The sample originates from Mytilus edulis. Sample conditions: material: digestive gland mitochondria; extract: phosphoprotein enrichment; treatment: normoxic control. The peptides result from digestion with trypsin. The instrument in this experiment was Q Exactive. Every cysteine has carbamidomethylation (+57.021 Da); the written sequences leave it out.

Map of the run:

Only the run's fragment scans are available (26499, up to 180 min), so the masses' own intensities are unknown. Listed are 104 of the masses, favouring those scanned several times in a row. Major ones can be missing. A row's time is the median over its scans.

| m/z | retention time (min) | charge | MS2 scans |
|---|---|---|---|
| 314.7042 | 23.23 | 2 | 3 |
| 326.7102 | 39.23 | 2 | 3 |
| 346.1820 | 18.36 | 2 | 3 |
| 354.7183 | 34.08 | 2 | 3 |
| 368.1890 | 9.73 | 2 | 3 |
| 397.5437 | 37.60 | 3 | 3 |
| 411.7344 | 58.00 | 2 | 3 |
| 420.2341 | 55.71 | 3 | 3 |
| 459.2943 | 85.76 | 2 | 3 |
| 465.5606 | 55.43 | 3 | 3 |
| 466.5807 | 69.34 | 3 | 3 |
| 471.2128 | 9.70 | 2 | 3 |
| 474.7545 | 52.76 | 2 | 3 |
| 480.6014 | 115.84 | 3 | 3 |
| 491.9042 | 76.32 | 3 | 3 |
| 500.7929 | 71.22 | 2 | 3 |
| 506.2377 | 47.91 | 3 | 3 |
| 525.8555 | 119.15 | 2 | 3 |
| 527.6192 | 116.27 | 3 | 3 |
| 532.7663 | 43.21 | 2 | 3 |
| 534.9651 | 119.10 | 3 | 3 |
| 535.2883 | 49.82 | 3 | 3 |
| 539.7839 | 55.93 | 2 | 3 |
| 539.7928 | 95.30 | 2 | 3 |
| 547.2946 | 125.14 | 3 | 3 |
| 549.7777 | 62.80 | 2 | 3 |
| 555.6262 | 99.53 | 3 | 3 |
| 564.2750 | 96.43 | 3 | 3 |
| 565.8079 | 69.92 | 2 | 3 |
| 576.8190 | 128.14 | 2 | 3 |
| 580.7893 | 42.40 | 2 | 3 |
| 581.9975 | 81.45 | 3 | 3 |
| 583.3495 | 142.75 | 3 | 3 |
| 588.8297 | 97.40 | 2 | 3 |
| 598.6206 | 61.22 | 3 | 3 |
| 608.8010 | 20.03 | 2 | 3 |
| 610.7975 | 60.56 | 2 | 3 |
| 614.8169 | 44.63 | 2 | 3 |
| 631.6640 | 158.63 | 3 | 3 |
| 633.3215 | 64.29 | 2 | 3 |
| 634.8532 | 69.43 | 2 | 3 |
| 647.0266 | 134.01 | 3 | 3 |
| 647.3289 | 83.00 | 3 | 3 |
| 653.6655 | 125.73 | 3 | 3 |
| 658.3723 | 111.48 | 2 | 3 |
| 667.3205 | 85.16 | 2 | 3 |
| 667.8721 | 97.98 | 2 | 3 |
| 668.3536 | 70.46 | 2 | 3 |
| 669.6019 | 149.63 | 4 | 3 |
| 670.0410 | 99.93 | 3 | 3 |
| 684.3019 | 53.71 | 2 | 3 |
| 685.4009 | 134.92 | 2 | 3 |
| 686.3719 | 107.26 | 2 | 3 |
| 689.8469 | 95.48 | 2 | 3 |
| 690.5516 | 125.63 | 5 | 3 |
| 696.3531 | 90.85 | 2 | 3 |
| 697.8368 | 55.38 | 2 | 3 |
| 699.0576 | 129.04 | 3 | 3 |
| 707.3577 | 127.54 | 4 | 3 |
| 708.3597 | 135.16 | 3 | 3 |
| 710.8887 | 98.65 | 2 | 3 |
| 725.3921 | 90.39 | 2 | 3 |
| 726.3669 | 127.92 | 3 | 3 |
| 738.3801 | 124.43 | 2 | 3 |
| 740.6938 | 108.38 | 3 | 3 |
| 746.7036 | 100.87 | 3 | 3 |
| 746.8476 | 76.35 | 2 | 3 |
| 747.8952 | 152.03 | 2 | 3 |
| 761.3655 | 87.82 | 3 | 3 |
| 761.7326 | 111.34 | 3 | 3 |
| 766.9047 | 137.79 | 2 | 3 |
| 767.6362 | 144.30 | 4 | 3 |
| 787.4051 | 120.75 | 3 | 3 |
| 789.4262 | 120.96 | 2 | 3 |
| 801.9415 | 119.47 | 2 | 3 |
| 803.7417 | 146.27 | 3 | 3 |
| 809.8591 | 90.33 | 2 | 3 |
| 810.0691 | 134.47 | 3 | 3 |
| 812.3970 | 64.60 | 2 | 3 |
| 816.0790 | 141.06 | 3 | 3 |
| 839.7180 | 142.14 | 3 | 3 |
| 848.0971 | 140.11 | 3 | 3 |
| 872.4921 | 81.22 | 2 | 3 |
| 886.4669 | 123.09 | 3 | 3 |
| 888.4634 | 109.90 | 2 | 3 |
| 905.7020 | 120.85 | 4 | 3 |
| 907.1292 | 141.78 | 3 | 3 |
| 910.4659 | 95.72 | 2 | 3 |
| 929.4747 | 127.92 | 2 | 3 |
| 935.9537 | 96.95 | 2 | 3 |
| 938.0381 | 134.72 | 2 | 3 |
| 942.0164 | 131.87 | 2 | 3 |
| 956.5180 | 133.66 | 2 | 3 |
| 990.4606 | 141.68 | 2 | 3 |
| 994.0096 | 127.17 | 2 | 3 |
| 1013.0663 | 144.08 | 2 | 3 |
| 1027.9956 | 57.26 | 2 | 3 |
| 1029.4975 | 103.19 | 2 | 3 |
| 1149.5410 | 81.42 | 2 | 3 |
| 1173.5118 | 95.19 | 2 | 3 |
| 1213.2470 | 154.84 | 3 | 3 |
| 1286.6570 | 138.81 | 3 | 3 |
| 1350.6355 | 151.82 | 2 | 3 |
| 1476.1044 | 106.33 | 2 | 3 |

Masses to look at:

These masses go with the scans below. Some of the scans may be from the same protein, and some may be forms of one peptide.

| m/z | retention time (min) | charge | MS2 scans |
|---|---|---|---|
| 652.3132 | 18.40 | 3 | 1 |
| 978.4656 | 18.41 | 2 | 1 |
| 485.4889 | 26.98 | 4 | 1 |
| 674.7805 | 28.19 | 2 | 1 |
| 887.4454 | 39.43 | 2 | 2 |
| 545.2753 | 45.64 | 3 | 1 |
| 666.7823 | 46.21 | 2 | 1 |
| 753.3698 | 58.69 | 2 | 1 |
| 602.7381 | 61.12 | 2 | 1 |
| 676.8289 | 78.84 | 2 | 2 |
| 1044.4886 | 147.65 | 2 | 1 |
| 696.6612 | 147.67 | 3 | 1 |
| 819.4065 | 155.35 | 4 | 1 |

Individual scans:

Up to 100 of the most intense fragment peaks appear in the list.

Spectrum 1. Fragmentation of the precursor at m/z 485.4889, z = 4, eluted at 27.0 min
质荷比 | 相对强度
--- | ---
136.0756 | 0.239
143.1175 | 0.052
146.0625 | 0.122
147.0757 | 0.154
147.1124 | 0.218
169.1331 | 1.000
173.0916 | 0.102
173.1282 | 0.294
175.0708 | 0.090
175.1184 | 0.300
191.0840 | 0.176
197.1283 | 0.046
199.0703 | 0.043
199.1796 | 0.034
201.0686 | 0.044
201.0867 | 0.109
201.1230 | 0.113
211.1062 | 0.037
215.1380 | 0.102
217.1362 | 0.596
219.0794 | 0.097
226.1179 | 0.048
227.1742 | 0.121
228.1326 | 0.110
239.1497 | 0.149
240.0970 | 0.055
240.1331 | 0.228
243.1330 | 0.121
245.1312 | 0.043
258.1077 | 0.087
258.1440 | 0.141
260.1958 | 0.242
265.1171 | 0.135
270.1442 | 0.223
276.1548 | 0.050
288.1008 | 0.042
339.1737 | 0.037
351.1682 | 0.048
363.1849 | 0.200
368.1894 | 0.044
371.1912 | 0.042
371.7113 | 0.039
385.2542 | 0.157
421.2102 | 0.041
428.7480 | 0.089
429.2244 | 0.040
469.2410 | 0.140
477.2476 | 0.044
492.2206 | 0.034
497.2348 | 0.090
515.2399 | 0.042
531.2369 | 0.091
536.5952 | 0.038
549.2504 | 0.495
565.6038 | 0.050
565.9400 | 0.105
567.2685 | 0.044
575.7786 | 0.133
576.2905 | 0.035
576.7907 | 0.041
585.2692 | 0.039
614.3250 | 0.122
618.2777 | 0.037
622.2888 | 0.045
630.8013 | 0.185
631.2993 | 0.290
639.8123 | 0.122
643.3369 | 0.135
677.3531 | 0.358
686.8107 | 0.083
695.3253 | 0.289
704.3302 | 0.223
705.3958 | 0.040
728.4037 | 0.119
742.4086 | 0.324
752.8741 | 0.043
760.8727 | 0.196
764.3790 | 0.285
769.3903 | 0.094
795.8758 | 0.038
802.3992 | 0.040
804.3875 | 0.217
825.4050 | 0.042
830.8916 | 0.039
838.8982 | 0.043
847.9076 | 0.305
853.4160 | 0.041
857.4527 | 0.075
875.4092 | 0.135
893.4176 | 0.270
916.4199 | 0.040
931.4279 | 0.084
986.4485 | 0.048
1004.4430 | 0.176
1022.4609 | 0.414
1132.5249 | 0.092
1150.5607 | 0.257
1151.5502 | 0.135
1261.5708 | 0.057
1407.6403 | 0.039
Annotation: 147.0757 = internal SS-CO, 147.1124 = y1, 173.0916 = y3-H2O^2, 173.1282 = internal SL-CO, 175.0708 = internal SS, 191.0840 = internal MS-CO, 201.0686 = internal MS-H2O, 201.1230 = internal SL, 215.1380 = internal LE-CO, 217.1362 = a2, 219.0794 = internal MS, 240.0970 = internal EQ-H2O, 243.1330 = internal LE, 245.1312 = b2, 258.1077 = internal EQ, 258.1440 = y2-H2O, 276.1548 = y2, 339.1737 = y6^2, 363.1849 = y3, 371.1912 = internal LEQ, 492.2206 = y4, 515.2399 = b9-NH3^2, 531.2369 = y5-H2O, 536.5952 = y14^3, 549.2504 = y5, 565.6038 = y15^3, 567.2685 = y10-NH3^2, 575.7786 = y10^2, 630.8013 = y11-H2O^2, 631.2993 = y11-NH3^2, 639.8123 = y11^2, 677.3531 = y6, 695.3253 = y12-H2O^2, 704.3302 = y12^2, 760.8727 = y13^2, 764.3790 = y7, 795.8758 = y14-NH3^2, 804.3875 = y14^2, 838.8982 = y15-H2O^2, 847.9076 = y15^2, 875.4092 = y8-H2O, 893.4176 = y8, 1004.4430 = y9-H2O, 1022.4609 = y9, 1150.5607 = y10, 1261.5708 = y11-NH3, 1407.6403 = y12
What it could be: {"IMSSLEQKEESKGESEK": "high, 99%"}
Protein: 14-3-3 protein epsilon (MEDL_53474, A0A8S3UF93)

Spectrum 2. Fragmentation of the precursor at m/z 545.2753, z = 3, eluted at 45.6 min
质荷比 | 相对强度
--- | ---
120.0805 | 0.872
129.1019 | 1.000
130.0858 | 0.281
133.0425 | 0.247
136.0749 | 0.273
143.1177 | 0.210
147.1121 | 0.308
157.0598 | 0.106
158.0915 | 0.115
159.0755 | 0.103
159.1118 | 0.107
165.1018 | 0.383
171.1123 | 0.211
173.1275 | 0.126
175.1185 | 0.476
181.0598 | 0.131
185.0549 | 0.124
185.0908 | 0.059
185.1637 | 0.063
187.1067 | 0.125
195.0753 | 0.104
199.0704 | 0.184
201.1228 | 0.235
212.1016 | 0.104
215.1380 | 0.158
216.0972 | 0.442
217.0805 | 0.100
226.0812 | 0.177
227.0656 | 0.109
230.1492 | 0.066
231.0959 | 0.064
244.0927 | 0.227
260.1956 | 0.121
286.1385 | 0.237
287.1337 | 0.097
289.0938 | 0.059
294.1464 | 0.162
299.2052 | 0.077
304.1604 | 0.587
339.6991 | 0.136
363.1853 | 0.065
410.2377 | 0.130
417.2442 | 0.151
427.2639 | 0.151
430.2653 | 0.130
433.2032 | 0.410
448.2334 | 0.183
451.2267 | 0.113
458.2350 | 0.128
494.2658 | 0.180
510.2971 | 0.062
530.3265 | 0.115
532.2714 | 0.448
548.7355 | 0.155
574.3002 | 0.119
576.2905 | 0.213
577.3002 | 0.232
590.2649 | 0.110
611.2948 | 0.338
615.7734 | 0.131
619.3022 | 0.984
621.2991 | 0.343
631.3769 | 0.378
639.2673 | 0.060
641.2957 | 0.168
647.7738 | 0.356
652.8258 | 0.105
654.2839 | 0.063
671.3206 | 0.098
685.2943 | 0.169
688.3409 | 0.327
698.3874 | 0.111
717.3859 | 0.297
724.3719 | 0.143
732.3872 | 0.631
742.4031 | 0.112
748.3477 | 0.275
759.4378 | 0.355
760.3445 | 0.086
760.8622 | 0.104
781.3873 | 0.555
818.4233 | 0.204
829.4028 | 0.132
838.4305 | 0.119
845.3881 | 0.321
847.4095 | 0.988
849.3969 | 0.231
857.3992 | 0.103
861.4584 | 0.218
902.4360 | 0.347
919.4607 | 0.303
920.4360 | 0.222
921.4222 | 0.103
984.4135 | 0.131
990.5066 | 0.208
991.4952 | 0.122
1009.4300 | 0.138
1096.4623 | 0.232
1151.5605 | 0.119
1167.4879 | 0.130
Annotation: 158.0915 = y1-NH3, 175.1185 = y1, 287.1337 = y2-NH3, 299.2052 = b3, 304.1604 = y2, 410.2377 = b4-NH3, 427.2639 = b4, 433.2032 = y3, 532.2714 = y4, 574.3002 = b5, 619.3022 = y5, 671.3206 = b6-NH3, 688.3409 = b6, 732.3872 = y6, 829.4028 = y7-H2O, 847.4095 = y7, 902.4360 = b8
What it could be: {"KVAQM(+15.99)NVDLSVEER": "fairly high, 90%"}
Protein: 14-3-3 protein epsilon (MEDL_53474, A0A8S3UF93)

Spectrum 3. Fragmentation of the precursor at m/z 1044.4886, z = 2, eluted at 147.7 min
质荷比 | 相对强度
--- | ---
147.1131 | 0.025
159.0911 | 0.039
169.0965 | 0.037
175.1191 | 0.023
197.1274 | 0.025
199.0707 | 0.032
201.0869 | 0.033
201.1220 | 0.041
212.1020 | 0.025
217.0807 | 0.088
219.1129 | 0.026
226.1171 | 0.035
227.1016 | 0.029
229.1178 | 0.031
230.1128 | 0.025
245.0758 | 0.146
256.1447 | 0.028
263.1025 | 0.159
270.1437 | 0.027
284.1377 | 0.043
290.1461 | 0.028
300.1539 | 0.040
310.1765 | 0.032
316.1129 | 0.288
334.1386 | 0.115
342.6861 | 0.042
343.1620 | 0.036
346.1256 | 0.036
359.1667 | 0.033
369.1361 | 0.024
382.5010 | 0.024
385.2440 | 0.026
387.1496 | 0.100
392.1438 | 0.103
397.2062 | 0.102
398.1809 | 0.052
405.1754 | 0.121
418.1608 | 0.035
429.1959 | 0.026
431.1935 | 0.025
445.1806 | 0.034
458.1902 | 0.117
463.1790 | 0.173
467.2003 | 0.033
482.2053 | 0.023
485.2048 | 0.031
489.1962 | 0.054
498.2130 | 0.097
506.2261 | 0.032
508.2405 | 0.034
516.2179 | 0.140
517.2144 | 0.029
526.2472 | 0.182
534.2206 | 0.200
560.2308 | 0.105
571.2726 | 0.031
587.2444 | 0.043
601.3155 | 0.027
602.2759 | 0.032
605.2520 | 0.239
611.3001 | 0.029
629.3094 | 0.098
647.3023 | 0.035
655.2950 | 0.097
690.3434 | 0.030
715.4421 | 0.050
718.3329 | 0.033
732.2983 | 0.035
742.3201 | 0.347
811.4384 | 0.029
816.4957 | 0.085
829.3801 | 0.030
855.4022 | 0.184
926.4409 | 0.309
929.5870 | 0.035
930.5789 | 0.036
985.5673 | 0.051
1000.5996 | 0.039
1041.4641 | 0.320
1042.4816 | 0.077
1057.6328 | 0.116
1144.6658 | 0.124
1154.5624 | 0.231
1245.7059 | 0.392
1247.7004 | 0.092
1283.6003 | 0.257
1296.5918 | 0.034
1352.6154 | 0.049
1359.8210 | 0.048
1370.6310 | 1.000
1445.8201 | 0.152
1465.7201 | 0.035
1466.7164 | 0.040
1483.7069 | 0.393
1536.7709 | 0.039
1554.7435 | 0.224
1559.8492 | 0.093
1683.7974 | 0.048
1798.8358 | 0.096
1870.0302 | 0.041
Annotation: 147.1131 = y1, 199.0707 = internal SE-H2O, 201.0869 = internal EA, 201.1220 = internal IS, 217.0807 = internal SE, 219.1129 = internal AF, 229.1178 = internal LD, 245.0758 = internal DE, 263.1025 = internal FD, 290.1461 = b3, 300.1539 = internal LDA, 310.1765 = y2, 316.1129 = internal DEA, 334.1386 = internal AFD, 346.1256 = internal SEE, 392.1438 = internal FDE, 397.2062 = y3, 405.1754 = b4, 429.1959 = internal DEAI, 463.1790 = internal AFDE, 508.2405 = y4-H2O, 516.2179 = b5-H2O, 526.2472 = y4, 534.2206 = b5, 587.2444 = b6-H2O, 605.2520 = b6, 655.2950 = y5, 690.3434 = a7, 718.3329 = b7, 742.3201 = y6, 855.4022 = y7, 926.4409 = y8, 1041.4641 = y9, 1154.5624 = y10, 1283.6003 = y11, 1352.6154 = y12-H2O, 1370.6310 = y12, 1465.7201 = y13-H2O, 1466.7164 = y13-NH3, 1483.7069 = y13, 1536.7709 = y14-H2O, 1554.7435 = y14, 1683.7974 = y15, 1798.8358 = y16
What it could be: {"AAFDEAISELDALSEESYK": "high, 99%"}
Protein: 14-3-3 protein epsilon (MEDL_53474, A0A8S3UF93)

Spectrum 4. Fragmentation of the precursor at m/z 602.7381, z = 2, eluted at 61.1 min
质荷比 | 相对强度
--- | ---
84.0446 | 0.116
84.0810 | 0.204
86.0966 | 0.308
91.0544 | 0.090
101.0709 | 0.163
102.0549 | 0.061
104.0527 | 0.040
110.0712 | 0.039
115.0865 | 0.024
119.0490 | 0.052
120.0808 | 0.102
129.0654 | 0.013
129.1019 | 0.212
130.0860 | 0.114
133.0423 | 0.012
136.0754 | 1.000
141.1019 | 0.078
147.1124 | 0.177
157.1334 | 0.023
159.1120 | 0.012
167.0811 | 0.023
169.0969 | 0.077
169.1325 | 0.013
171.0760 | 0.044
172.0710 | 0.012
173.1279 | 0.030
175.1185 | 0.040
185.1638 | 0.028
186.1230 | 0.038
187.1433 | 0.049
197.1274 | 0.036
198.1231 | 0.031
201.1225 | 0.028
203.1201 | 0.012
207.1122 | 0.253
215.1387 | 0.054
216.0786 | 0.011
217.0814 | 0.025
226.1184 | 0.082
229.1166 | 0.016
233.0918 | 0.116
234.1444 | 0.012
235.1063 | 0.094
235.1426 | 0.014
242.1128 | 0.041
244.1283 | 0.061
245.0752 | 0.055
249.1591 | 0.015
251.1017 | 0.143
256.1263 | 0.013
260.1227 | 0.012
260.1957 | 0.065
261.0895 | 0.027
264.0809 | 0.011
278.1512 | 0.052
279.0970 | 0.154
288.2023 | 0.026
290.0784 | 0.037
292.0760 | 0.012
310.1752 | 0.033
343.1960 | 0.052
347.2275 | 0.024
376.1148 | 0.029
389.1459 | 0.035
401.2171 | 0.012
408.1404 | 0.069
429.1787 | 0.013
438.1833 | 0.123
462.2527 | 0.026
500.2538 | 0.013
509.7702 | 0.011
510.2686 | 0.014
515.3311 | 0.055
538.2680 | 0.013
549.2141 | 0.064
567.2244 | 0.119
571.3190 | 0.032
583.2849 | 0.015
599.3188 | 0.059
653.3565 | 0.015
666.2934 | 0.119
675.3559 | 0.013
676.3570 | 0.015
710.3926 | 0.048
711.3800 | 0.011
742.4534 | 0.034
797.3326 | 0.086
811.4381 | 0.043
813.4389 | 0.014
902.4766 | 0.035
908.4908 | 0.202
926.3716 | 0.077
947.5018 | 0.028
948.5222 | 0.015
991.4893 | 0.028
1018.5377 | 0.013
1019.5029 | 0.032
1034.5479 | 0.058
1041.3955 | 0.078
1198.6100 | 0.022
Annotation: 84.0446 = imm(E-H2O), 84.0810 = imm(K-NH3), 102.0549 = imm(E), 104.0527 = imm(M), 129.1019 = y1-H2O, 130.0860 = y1-NH3, 133.0423 = imm(C(cam)), 136.0754 = imm(Y), 147.1124 = y1, 251.1017 = a2, 261.0895 = b2-H2O, 278.1512 = y2, 279.0970 = b2, 376.1148 = internal DEM, 389.1459 = internal VEC, 408.1404 = b3, 438.1833 = y3, 549.2141 = y4-H2O, 567.2244 = y4, 666.2934 = y5, 797.3326 = y6, 926.3716 = y7, 1041.3955 = y8
What it could be: {"YDEMVECMK": "high, 99%"}
Protein: 14-3-3 protein epsilon (MEDL_53474, A0A8S3UF93)

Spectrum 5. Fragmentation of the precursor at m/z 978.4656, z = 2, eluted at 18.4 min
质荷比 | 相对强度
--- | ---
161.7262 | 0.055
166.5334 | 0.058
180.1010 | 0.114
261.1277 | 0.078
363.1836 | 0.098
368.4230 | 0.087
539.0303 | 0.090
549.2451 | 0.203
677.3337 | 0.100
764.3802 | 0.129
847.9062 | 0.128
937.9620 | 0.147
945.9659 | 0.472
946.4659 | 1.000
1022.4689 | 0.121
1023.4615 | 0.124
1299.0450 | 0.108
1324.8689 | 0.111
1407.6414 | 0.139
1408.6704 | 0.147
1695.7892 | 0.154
Annotation: 261.1277 = b2, 363.1836 = y3, 549.2451 = y5, 677.3337 = y6, 764.3802 = y7, 847.9062 = y15^2, 945.9659 = parent-CH4SO^2, 946.4659 = parent-CH4SO^2 iso1, 1022.4689 = y9, 1407.6414 = y12
What it could be: {"IM(+15.99)SSLEQKEESKGESEK via the M+1 peak": "fairly high, 90%"}
Protein: 14-3-3 protein epsilon (MEDL_53474, A0A8S3UF93)

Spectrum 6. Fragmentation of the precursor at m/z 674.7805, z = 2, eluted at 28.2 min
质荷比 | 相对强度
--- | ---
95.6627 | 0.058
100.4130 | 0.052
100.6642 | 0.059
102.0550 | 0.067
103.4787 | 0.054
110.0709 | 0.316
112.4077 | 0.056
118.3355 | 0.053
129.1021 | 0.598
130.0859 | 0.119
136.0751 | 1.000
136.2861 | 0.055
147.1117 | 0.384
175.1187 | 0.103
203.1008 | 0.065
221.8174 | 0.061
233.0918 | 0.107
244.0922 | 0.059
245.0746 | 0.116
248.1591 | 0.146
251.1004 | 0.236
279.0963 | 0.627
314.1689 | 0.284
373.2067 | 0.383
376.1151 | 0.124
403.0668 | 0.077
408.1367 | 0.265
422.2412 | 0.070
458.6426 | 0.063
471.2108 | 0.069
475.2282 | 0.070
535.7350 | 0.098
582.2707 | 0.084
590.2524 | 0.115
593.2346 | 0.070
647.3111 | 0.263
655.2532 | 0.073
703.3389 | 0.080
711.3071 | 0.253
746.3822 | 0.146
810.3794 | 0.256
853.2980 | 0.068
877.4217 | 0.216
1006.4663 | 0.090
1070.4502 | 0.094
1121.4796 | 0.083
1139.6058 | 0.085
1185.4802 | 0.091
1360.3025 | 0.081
Compared with scan 4, the neutral mass is about 144.08 Da heavier. Shared peaks include that scan's b2, b3 and y1. Shifted by that mass: that scan's y2 to 422.2412 (y3 here), y3 to 582.2707 (y4 here), y4 to 711.3071 (y5 here), y5 to 810.3794 (y6 here), y7 to 1070.4502 (y8 here).
Annotation: 102.0550 = imm(E), 129.1021 = y1-H2O, 130.0859 = y1-NH3, 136.0751 = imm(Y), 147.1117 = y1, 245.0746 = internal DE, 251.1004 = a2, 279.0963 = b2, 376.1151 = internal DEM, 408.1367 = b3, 422.2412 = y3, 471.2108 = y7^2, 535.7350 = y8^2, 582.2707 = y4, 647.3111 = y5-CH4SO, 711.3071 = y5, 746.3822 = y6-CH4SO, 810.3794 = y6, 877.4217 = y7-CH4SO, 1006.4663 = y8-CH4SO, 1070.4502 = y8, 1185.4802 = y9
What it could be: {"YDEMVECM(+15.99)KK": "high, 99%"}
Protein: 14-3-3 protein epsilon (MEDL_53474, A0A8S3UF93)

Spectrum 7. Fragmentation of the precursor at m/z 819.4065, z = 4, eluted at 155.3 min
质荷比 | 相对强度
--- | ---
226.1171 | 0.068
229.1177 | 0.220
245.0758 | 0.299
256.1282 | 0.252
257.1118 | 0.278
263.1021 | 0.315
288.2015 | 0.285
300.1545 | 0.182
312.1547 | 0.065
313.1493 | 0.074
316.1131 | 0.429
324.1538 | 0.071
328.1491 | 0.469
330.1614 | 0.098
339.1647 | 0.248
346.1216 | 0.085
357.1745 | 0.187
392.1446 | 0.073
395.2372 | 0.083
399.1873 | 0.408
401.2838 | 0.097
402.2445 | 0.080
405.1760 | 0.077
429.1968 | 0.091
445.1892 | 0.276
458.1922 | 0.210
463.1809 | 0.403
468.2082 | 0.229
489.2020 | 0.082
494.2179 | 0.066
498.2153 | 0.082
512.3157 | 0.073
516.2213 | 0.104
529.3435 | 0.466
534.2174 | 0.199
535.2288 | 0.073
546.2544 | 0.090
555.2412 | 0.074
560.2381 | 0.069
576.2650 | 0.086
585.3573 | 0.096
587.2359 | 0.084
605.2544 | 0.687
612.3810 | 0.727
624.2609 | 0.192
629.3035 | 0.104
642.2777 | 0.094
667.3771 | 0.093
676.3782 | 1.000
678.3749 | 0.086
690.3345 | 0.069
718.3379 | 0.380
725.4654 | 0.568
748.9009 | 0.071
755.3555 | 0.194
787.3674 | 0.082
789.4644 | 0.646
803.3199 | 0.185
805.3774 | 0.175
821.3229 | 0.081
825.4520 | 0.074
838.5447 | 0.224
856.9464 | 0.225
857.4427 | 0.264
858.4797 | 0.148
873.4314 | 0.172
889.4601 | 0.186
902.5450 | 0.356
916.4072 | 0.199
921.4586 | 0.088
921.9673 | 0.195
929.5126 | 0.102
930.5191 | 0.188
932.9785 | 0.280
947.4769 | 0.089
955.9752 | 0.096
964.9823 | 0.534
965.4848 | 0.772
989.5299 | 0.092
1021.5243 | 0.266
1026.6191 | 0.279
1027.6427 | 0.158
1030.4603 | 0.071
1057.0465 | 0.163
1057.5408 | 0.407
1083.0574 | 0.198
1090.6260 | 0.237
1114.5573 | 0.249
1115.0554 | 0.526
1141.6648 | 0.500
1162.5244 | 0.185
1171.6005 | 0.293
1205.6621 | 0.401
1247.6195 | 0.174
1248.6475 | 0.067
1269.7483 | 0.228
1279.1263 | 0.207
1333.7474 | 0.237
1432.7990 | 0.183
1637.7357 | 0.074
Against scan 3, this peptide measures about 1186.63 Da heavier. Shared peaks include scan 3's b4, b5, b6 and b7. Shifted by that mass: that scan's y1 to 1333.7474 (y11 here).
Annotation: 288.2015 = y2, 300.1545 = internal LDA, 316.1131 = internal DEA, 346.1216 = internal SEE, 392.1446 = internal FDE, 395.2372 = y6^2, 401.2838 = y3, 405.1760 = b4, 429.1968 = internal DEAI, 445.1892 = internal SELD, 463.1809 = internal AFDE, 512.3157 = y4-NH3, 529.3435 = y4, 534.2174 = b5, 605.2544 = b6, 612.3810 = y5-CH4SO, 667.3771 = y11^2, 676.3782 = y5, 718.3379 = b7, 725.4654 = y6-CH4SO, 787.3674 = b8-H2O, 789.4644 = y6, 805.3774 = b8, 838.5447 = y7-CH4SO, 856.9464 = y14^2, 857.4427 = y14^2 iso1, 902.5450 = y7, 916.4072 = b9-H2O, 921.4586 = y15^2, 932.9785 = y16-CH4SO^2, 955.9752 = y16-H2O^2, 964.9823 = y16^2, 965.4848 = y16^2 iso1, 989.5299 = y17-CH4SO^2, 1021.5243 = y17^2, 1057.0465 = y18^2, 1057.5408 = y18^2 iso1, 1090.6260 = y9, 1114.5573 = y19^2, 1115.0554 = y19^2 iso1, 1162.5244 = b11, 1205.6621 = y10, 1269.7483 = y11-CH4SO, 1279.1263 = y22^2, 1333.7474 = y11
What it could be: {"AAFDEAISELDALSEESYKDSTLIM(+15.99)QLLR": "high, 99%"}
Protein: 14-3-3 protein epsilon (MEDL_53474, A0A8S3UF93)

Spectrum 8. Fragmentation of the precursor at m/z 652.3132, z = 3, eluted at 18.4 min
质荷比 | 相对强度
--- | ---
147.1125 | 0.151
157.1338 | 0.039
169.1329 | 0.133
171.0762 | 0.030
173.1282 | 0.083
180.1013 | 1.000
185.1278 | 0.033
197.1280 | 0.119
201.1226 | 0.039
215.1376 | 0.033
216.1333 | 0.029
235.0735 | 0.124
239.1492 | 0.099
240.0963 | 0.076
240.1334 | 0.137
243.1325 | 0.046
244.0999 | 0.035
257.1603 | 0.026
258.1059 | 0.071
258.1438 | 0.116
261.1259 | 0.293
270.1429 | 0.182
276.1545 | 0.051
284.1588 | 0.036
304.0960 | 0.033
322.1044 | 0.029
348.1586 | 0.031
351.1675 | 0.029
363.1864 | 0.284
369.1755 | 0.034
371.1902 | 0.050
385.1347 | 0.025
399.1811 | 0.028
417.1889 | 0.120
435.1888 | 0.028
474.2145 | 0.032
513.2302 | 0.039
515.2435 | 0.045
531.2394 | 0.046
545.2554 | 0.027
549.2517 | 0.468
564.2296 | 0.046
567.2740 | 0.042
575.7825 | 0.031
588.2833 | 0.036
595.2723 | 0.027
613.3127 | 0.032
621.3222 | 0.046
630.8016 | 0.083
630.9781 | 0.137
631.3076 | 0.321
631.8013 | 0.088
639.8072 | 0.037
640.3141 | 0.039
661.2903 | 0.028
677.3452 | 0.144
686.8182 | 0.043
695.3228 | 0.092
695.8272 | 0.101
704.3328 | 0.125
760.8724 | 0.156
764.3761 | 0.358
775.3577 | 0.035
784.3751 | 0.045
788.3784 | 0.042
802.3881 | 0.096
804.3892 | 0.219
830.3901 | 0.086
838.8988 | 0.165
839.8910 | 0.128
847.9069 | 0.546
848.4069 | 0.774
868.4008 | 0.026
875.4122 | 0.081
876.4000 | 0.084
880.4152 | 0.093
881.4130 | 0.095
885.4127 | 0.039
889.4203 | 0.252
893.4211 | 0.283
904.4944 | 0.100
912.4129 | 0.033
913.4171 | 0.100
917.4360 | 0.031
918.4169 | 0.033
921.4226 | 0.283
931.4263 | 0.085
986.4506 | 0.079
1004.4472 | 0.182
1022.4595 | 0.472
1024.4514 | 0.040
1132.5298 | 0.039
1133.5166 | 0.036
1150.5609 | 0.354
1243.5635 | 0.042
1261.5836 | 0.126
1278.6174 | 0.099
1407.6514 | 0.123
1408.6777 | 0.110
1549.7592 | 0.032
Relative to scan 1, this peptide measures about 15.99 Da heavier. The peaks in common include that scan's y9, y10, y10^2, y12, y12^2, y13^2, y14^2 and y15^2. Shifted by that mass: that scan's b2 to 261.1259.
Annotation: 147.1125 = y1, 173.1282 = internal SL-CO, 197.1280 = b2-CH4SO, 201.1226 = internal SL, 215.1376 = internal LE-CO, 216.1333 = internal SK, 235.0735 = internal M(+15.99)S, 240.0963 = internal EQ-H2O, 243.1325 = internal LE, 257.1603 = internal QK, 258.1059 = internal EQ, 258.1438 = y2-H2O, 261.1259 = b2, 276.1545 = y2, 284.1588 = b3-CH4SO, 304.0960 = internal M(+15.99)SS-H2O, 322.1044 = internal M(+15.99)SS, 348.1586 = b3, 363.1864 = y3, 371.1902 = b4-CH4SO, 435.1888 = b4, 474.2145 = y4-H2O, 515.2435 = internal EQKE, 531.2394 = y5-H2O, 549.2517 = y5, 567.2740 = y10-NH3^2, 575.7825 = y10^2, 630.9781 = parent-CH4SO^3, 677.3452 = y6, 704.3328 = y12^2, 760.8724 = y13^2, 764.3761 = y7, 804.3892 = y14^2, 838.8988 = y15-H2O^2, 847.9069 = y15^2, 848.4069 = y15^2 iso1, 875.4122 = y8-H2O, 876.4000 = y8-NH3, 889.4203 = y16-CH4SO^2, 893.4211 = y8, 912.4129 = y16-H2O^2, 921.4226 = y16^2, 1004.4472 = y9-H2O, 1022.4595 = y9, 1150.5609 = y10, 1278.6174 = y11, 1407.6514 = y12
What it could be: {"IM(+15.99)SSLEQKEESKGESEK": "high, 99%"}
Protein: 14-3-3 protein epsilon (MEDL_53474, A0A8S3UF93)

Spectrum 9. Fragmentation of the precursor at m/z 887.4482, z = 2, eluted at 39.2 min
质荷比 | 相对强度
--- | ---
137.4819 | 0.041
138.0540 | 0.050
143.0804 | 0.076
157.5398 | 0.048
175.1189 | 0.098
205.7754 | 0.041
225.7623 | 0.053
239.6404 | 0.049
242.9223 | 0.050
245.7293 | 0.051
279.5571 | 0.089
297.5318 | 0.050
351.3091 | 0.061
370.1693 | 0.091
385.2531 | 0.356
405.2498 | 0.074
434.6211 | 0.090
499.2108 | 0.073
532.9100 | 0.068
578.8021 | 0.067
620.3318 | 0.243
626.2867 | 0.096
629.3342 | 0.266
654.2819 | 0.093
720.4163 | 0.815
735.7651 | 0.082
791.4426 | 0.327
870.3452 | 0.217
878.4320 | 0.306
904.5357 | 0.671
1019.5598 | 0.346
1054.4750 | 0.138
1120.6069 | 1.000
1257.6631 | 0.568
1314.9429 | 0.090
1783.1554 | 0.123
Annotation: 143.0804 = b2, 175.1189 = y1, 385.2531 = y3, 499.2108 = b6-H2O, 620.3318 = y11-H2O^2, 626.2867 = a7, 629.3342 = y11^2, 654.2819 = b7, 720.4163 = y6, 791.4426 = y7, 870.3452 = b9, 878.4320 = parent-H2O^2, 904.5357 = y8, 1019.5598 = y9, 1054.4750 = b11, 1120.6069 = y10, 1257.6631 = y11
What it could be: {"AASDTAHTDLAPTHPIR": "high, 99%"}
Protein: 14-3-3 protein epsilon (MEDL_53474, A0A8S3UF93)

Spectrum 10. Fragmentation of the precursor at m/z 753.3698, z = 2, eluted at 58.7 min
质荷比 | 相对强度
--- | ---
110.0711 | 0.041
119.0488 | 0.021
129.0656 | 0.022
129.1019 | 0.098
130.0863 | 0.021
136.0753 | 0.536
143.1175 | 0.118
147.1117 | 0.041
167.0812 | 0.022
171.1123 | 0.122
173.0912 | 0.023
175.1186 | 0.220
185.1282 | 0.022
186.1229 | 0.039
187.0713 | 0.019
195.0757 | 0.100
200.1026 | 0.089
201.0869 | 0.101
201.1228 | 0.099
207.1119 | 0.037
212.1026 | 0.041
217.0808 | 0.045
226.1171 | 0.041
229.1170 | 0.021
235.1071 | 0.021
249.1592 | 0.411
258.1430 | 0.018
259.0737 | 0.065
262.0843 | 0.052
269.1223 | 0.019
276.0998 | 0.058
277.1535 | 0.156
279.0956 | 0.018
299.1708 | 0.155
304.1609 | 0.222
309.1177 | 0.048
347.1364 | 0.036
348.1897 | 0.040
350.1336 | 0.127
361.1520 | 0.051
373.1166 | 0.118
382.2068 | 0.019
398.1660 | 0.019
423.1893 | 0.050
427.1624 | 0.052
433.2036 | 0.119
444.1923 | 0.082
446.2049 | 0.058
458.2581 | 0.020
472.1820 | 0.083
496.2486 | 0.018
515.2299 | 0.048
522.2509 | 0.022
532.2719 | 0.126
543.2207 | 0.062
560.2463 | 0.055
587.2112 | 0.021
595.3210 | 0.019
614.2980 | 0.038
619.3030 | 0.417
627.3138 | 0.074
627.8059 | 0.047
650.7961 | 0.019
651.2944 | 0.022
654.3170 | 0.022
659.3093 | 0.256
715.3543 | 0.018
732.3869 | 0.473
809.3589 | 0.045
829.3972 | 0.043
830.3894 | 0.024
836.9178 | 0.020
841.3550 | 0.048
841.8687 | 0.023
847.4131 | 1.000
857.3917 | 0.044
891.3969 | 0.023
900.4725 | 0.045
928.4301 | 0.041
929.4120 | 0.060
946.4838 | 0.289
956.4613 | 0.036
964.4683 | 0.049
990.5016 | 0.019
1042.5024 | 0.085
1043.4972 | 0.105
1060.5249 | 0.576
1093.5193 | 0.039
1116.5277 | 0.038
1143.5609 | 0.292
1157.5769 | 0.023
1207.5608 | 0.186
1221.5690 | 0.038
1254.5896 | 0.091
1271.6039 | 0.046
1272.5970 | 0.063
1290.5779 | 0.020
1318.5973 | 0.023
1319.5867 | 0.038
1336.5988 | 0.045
Compared with scan 2, this peptide measures about 128.08 Da lighter. Shared peaks include that scan's y1, y2, y3, y4, y5, y6 and y7.
Annotation: 143.1175 = a2, 171.1123 = b2, 175.1186 = y1, 200.1026 = internal AQ, 201.1228 = internal LS, 229.1170 = internal DL, 262.0843 = internal M(+15.99)N, 276.0998 = internal QM(+15.99), 299.1708 = b3, 304.1609 = y2, 347.1364 = internal AQM(+15.99), 361.1520 = internal M(+15.99)NV, 382.2068 = b4-CH4SO, 433.2036 = y3, 446.2049 = b4, 496.2486 = b5-CH4SO, 522.2509 = y9-NH3^2, 532.2719 = y4, 543.2207 = b5-NH3, 560.2463 = b5, 595.3210 = b6-CH4SO, 619.3030 = y5, 715.3543 = y6-NH3, 732.3869 = y6, 829.3972 = y7-H2O, 830.3894 = y7-NH3, 847.4131 = y7, 946.4838 = y8, 1043.4972 = y9-NH3, 1060.5249 = y9, 1143.5609 = y10-CH4SO, 1207.5608 = y10, 1318.5973 = y11-NH3
What it could be: {"VAQM(+15.99)NVDLSVEER": "high, 99%"}
Protein: 14-3-3 protein epsilon (MEDL_53474, A0A8S3UF93)
Probable second peptide in the scan: YLAEVTDEDGAEGKQEVM(+15.99)EK (3+, m/z 753.01): 147.1117 = y1, 277.1535 = b2, 348.1897 = b3, 423.1893 = y3, 964.4683 = y8, 1093.5193 = y9, 1221.5690 = y11, 1336.5988 = y12

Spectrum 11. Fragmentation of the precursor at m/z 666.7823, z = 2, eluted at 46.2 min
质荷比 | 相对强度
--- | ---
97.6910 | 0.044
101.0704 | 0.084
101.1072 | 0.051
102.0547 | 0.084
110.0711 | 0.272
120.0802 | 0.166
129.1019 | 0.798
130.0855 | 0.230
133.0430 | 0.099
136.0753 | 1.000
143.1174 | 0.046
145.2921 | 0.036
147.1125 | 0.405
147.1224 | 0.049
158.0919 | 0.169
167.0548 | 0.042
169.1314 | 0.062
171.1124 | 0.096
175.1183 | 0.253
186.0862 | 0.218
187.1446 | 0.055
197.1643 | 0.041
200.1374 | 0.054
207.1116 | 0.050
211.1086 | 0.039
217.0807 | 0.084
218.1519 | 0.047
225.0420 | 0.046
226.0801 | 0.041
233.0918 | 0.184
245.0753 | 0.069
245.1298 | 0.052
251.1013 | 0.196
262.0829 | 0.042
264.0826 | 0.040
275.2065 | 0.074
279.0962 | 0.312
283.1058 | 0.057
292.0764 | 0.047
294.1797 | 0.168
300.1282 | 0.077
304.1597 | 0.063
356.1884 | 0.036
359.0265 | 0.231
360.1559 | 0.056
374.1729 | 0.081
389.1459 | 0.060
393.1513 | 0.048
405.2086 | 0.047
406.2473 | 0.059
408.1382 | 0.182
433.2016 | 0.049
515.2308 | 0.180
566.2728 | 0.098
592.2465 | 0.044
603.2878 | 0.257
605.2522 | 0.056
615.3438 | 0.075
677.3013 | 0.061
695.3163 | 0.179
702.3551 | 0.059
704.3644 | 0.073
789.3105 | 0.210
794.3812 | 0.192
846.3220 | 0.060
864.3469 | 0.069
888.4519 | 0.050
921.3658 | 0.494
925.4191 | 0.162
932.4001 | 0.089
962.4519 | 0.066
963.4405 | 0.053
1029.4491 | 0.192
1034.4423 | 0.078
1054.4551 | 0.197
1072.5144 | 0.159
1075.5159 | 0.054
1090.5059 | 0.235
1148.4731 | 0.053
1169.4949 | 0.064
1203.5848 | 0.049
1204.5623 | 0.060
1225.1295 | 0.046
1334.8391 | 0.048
Relative to scan 6, this peptide measures about 16.00 Da lighter. Recurring here: that scan's b2, b3 and y1. Shifted by that mass: scan 6's y3 to 406.2473, y4 to 566.2728, y5 to 695.3163, y6 to 794.3812, y8 to 1054.4551.
Annotation: 101.1072 = imm(K), 102.0547 = imm(E), 129.1019 = y1-H2O, 130.0855 = y1-NH3, 133.0430 = imm(C(cam)), 136.0753 = imm(Y), 147.1125 = y1, 251.1013 = a2, 275.2065 = y2, 279.0962 = b2, 360.1559 = internal EMV, 389.1459 = internal VEC, 406.2473 = y3, 408.1382 = b3, 566.2728 = y4, 677.3013 = y5-H2O, 695.3163 = y5, 794.3812 = y6, 925.4191 = y7, 1054.4551 = y8, 1169.4949 = y9
What it could be: {"YDEMVECMKK": "high, 99%"}
Protein: 14-3-3 protein epsilon (MEDL_53474, A0A8S3UF93)

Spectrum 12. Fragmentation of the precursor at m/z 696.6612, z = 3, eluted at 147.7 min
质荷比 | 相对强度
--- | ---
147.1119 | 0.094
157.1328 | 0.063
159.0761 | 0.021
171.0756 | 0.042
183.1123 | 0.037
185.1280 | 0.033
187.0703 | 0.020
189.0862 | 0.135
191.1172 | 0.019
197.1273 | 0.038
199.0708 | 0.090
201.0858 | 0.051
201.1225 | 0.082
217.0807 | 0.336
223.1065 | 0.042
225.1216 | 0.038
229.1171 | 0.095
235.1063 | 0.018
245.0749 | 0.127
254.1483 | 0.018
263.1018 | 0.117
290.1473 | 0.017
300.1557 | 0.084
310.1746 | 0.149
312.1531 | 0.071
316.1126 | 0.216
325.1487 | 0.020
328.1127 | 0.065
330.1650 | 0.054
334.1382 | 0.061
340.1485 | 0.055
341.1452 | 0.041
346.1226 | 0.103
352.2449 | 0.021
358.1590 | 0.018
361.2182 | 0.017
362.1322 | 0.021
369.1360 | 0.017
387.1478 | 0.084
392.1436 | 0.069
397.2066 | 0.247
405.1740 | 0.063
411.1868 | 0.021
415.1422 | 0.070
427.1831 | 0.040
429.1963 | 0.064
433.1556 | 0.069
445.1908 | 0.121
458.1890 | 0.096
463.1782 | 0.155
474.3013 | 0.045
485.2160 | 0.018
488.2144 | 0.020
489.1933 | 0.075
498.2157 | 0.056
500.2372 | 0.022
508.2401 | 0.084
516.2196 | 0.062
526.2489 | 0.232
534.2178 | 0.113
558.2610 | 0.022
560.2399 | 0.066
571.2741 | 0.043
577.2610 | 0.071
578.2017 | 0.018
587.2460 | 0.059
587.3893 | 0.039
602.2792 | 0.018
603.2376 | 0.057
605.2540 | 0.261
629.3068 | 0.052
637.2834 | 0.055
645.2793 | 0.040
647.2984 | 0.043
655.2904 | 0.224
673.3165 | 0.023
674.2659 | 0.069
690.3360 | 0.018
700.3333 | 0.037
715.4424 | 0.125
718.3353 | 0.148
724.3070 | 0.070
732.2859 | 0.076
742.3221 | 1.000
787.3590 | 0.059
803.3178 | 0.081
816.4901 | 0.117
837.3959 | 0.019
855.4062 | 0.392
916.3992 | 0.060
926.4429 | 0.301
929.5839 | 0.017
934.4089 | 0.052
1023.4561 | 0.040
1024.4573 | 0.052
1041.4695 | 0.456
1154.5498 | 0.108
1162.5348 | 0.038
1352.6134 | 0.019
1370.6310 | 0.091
The same neutral mass as scan 3, at another charge and at about the same time. The peaks in common include scan 3's y4, y5, y6, y7, y8, y9, y10 and y12.
Annotation: 147.1119 = y1, 157.1328 = internal AI-CO, 159.0761 = internal DA-CO, 183.1123 = internal IS-H2O, 185.1280 = internal AI, 187.0703 = internal DA, 189.0862 = internal SE-CO, 199.0708 = internal SE-H2O, 201.0858 = internal EA, 201.1225 = internal IS, 217.0807 = internal SE, 229.1171 = internal LD, 235.1063 = internal FD-CO, 245.0749 = internal DE, 263.1018 = internal FD, 290.1473 = b3, 300.1557 = internal LDA, 310.1746 = y2, 312.1531 = internal ISE-H2O, 316.1126 = internal DEA, 328.1127 = internal SEE-H2O, 330.1650 = internal ISE, 334.1382 = internal AFD, 340.1485 = internal ELD-H2O, 346.1226 = internal SEE, 358.1590 = internal ELD, 392.1436 = internal FDE, 397.2066 = y3, 405.1740 = b4, 429.1963 = internal DEAI, 433.1556 = internal SEES, 445.1908 = internal SELD, 463.1782 = internal AFDE, 508.2401 = y4-H2O, 526.2489 = y4, 534.2178 = b5, 577.2610 = a6, 587.2460 = b6-H2O, 605.2540 = b6, 637.2834 = y5-H2O, 655.2904 = y5, 700.3333 = b7-H2O, 718.3353 = b7, 724.3070 = y6-H2O, 742.3221 = y6, 787.3590 = b8-H2O, 837.3959 = y7-H2O, 855.4062 = y7, 916.3992 = b9-H2O, 926.4429 = y8, 934.4089 = b9, 1023.4561 = y9-H2O, 1041.4695 = y9, 1154.5498 = y10, 1352.6134 = y12-H2O, 1370.6310 = y12
What it could be: {"AAFDEAISELDALSEESYK": "high, 99%"}
Protein: 14-3-3 protein epsilon (MEDL_53474, A0A8S3UF93)

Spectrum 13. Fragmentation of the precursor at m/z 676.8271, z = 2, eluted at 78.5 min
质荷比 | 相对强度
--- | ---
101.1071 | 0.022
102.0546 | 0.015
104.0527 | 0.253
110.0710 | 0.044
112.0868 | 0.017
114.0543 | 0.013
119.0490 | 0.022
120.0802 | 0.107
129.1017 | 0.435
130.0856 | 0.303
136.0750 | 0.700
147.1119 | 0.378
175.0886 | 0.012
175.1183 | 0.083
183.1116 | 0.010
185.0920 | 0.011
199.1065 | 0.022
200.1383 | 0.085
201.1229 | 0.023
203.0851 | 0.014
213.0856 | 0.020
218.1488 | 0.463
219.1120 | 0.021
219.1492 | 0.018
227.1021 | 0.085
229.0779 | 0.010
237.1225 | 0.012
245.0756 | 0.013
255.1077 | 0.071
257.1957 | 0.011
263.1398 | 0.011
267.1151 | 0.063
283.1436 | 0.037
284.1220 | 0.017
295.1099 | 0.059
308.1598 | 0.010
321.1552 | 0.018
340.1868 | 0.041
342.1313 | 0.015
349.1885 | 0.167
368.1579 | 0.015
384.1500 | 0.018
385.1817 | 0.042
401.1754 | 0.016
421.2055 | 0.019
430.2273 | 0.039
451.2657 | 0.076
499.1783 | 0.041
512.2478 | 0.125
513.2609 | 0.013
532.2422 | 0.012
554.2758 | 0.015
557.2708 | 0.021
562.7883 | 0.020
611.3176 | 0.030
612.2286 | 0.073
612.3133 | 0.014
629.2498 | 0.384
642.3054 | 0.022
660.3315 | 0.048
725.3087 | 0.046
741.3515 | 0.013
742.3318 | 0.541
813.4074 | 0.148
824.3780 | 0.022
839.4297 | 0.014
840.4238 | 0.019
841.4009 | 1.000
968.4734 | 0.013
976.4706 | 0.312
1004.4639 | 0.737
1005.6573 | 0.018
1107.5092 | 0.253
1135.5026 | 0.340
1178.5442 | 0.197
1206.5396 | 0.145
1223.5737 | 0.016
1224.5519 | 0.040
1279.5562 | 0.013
Annotation: 101.1071 = imm(K), 102.0546 = imm(E), 104.0527 = imm(M), 112.0868 = imm(R-NH3), 114.0543 = b1, 129.1017 = y1-H2O, 130.0856 = y1-NH3, 136.0750 = imm(Y), 147.1119 = y1, 175.0886 = internal MA-CO, 200.1383 = y2-H2O, 201.1229 = y2-NH3, 203.0851 = internal MA, 218.1488 = y2, 229.0779 = b2, 245.0756 = internal ED, 263.1398 = internal VY, 267.1151 = internal YM-CO, 295.1099 = internal YM, 349.1885 = y3, 368.1579 = b3-NH3, 385.1817 = b3, 401.1754 = internal DRE, 421.2055 = b7^2, 512.2478 = y4, 554.2758 = y9-NH3^2, 562.7883 = y9^2, 611.3176 = y5, 612.2286 = b5-NH3, 629.2498 = b5, 725.3087 = b6-NH3, 742.3318 = b6, 813.4074 = a7, 824.3780 = b7-NH3, 839.4297 = y7, 841.4009 = b7, 968.4734 = y8, 976.4706 = a8, 1004.4639 = b8, 1107.5092 = a9, 1135.5026 = b9, 1178.5442 = a10, 1206.5396 = b10
What it could be: {"(+42.01)-ADREDLVYMAK": "high, 99%"}
Protein: 14-3-3 protein epsilon (MEDL_53474, A0A8S3UF93)

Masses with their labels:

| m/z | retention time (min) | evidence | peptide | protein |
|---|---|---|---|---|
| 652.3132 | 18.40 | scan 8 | IM(+15.99)SSLEQKEESKGESEK | 14-3-3 protein epsilon (A0A8S3UF93) |
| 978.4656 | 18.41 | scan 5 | IM(+15.99)SSLEQKEESKGESEK via the M+1 peak | 14-3-3 protein epsilon (A0A8S3UF93) |
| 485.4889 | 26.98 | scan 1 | IMSSLEQKEESKGESEK | 14-3-3 protein epsilon (A0A8S3UF93) |
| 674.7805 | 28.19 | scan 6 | YDEMVECM(+15.99)KK | 14-3-3 protein epsilon (A0A8S3UF93) |
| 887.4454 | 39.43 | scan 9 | AASDTAHTDLAPTHPIR | 14-3-3 protein epsilon (A0A8S3UF93) |
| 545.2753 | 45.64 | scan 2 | KVAQM(+15.99)NVDLSVEER | 14-3-3 protein epsilon (A0A8S3UF93) |
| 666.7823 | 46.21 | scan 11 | YDEMVECMKK | 14-3-3 protein epsilon (A0A8S3UF93) |
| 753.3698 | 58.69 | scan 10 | VAQM(+15.99)NVDLSVEER | 14-3-3 protein epsilon (A0A8S3UF93) |
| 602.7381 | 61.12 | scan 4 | YDEMVECMK | 14-3-3 protein epsilon (A0A8S3UF93) |
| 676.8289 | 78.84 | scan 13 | (+42.01)-ADREDLVYMAK | 14-3-3 protein epsilon (A0A8S3UF93) |
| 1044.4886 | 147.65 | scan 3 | AAFDEAISELDALSEESYK | 14-3-3 protein epsilon (A0A8S3UF93) |
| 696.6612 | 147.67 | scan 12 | AAFDEAISELDALSEESYK | 14-3-3 protein epsilon (A0A8S3UF93) |
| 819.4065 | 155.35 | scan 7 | AAFDEAISELDALSEESYKDSTLIM(+15.99)QLLR | 14-3-3 protein epsilon (A0A8S3UF93) |

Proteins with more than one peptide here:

- Scans 1, 2, 3, 4, 5, 6, 7, 8, 9, 10, 11, 12 and 13: 9 peptides of 14-3-3 protein epsilon (MEDL_53474, A0A8S3UF93). These scans cover residues 2-12, 20-42, 62-78, 154-170 and 197-225 of its 256 residues.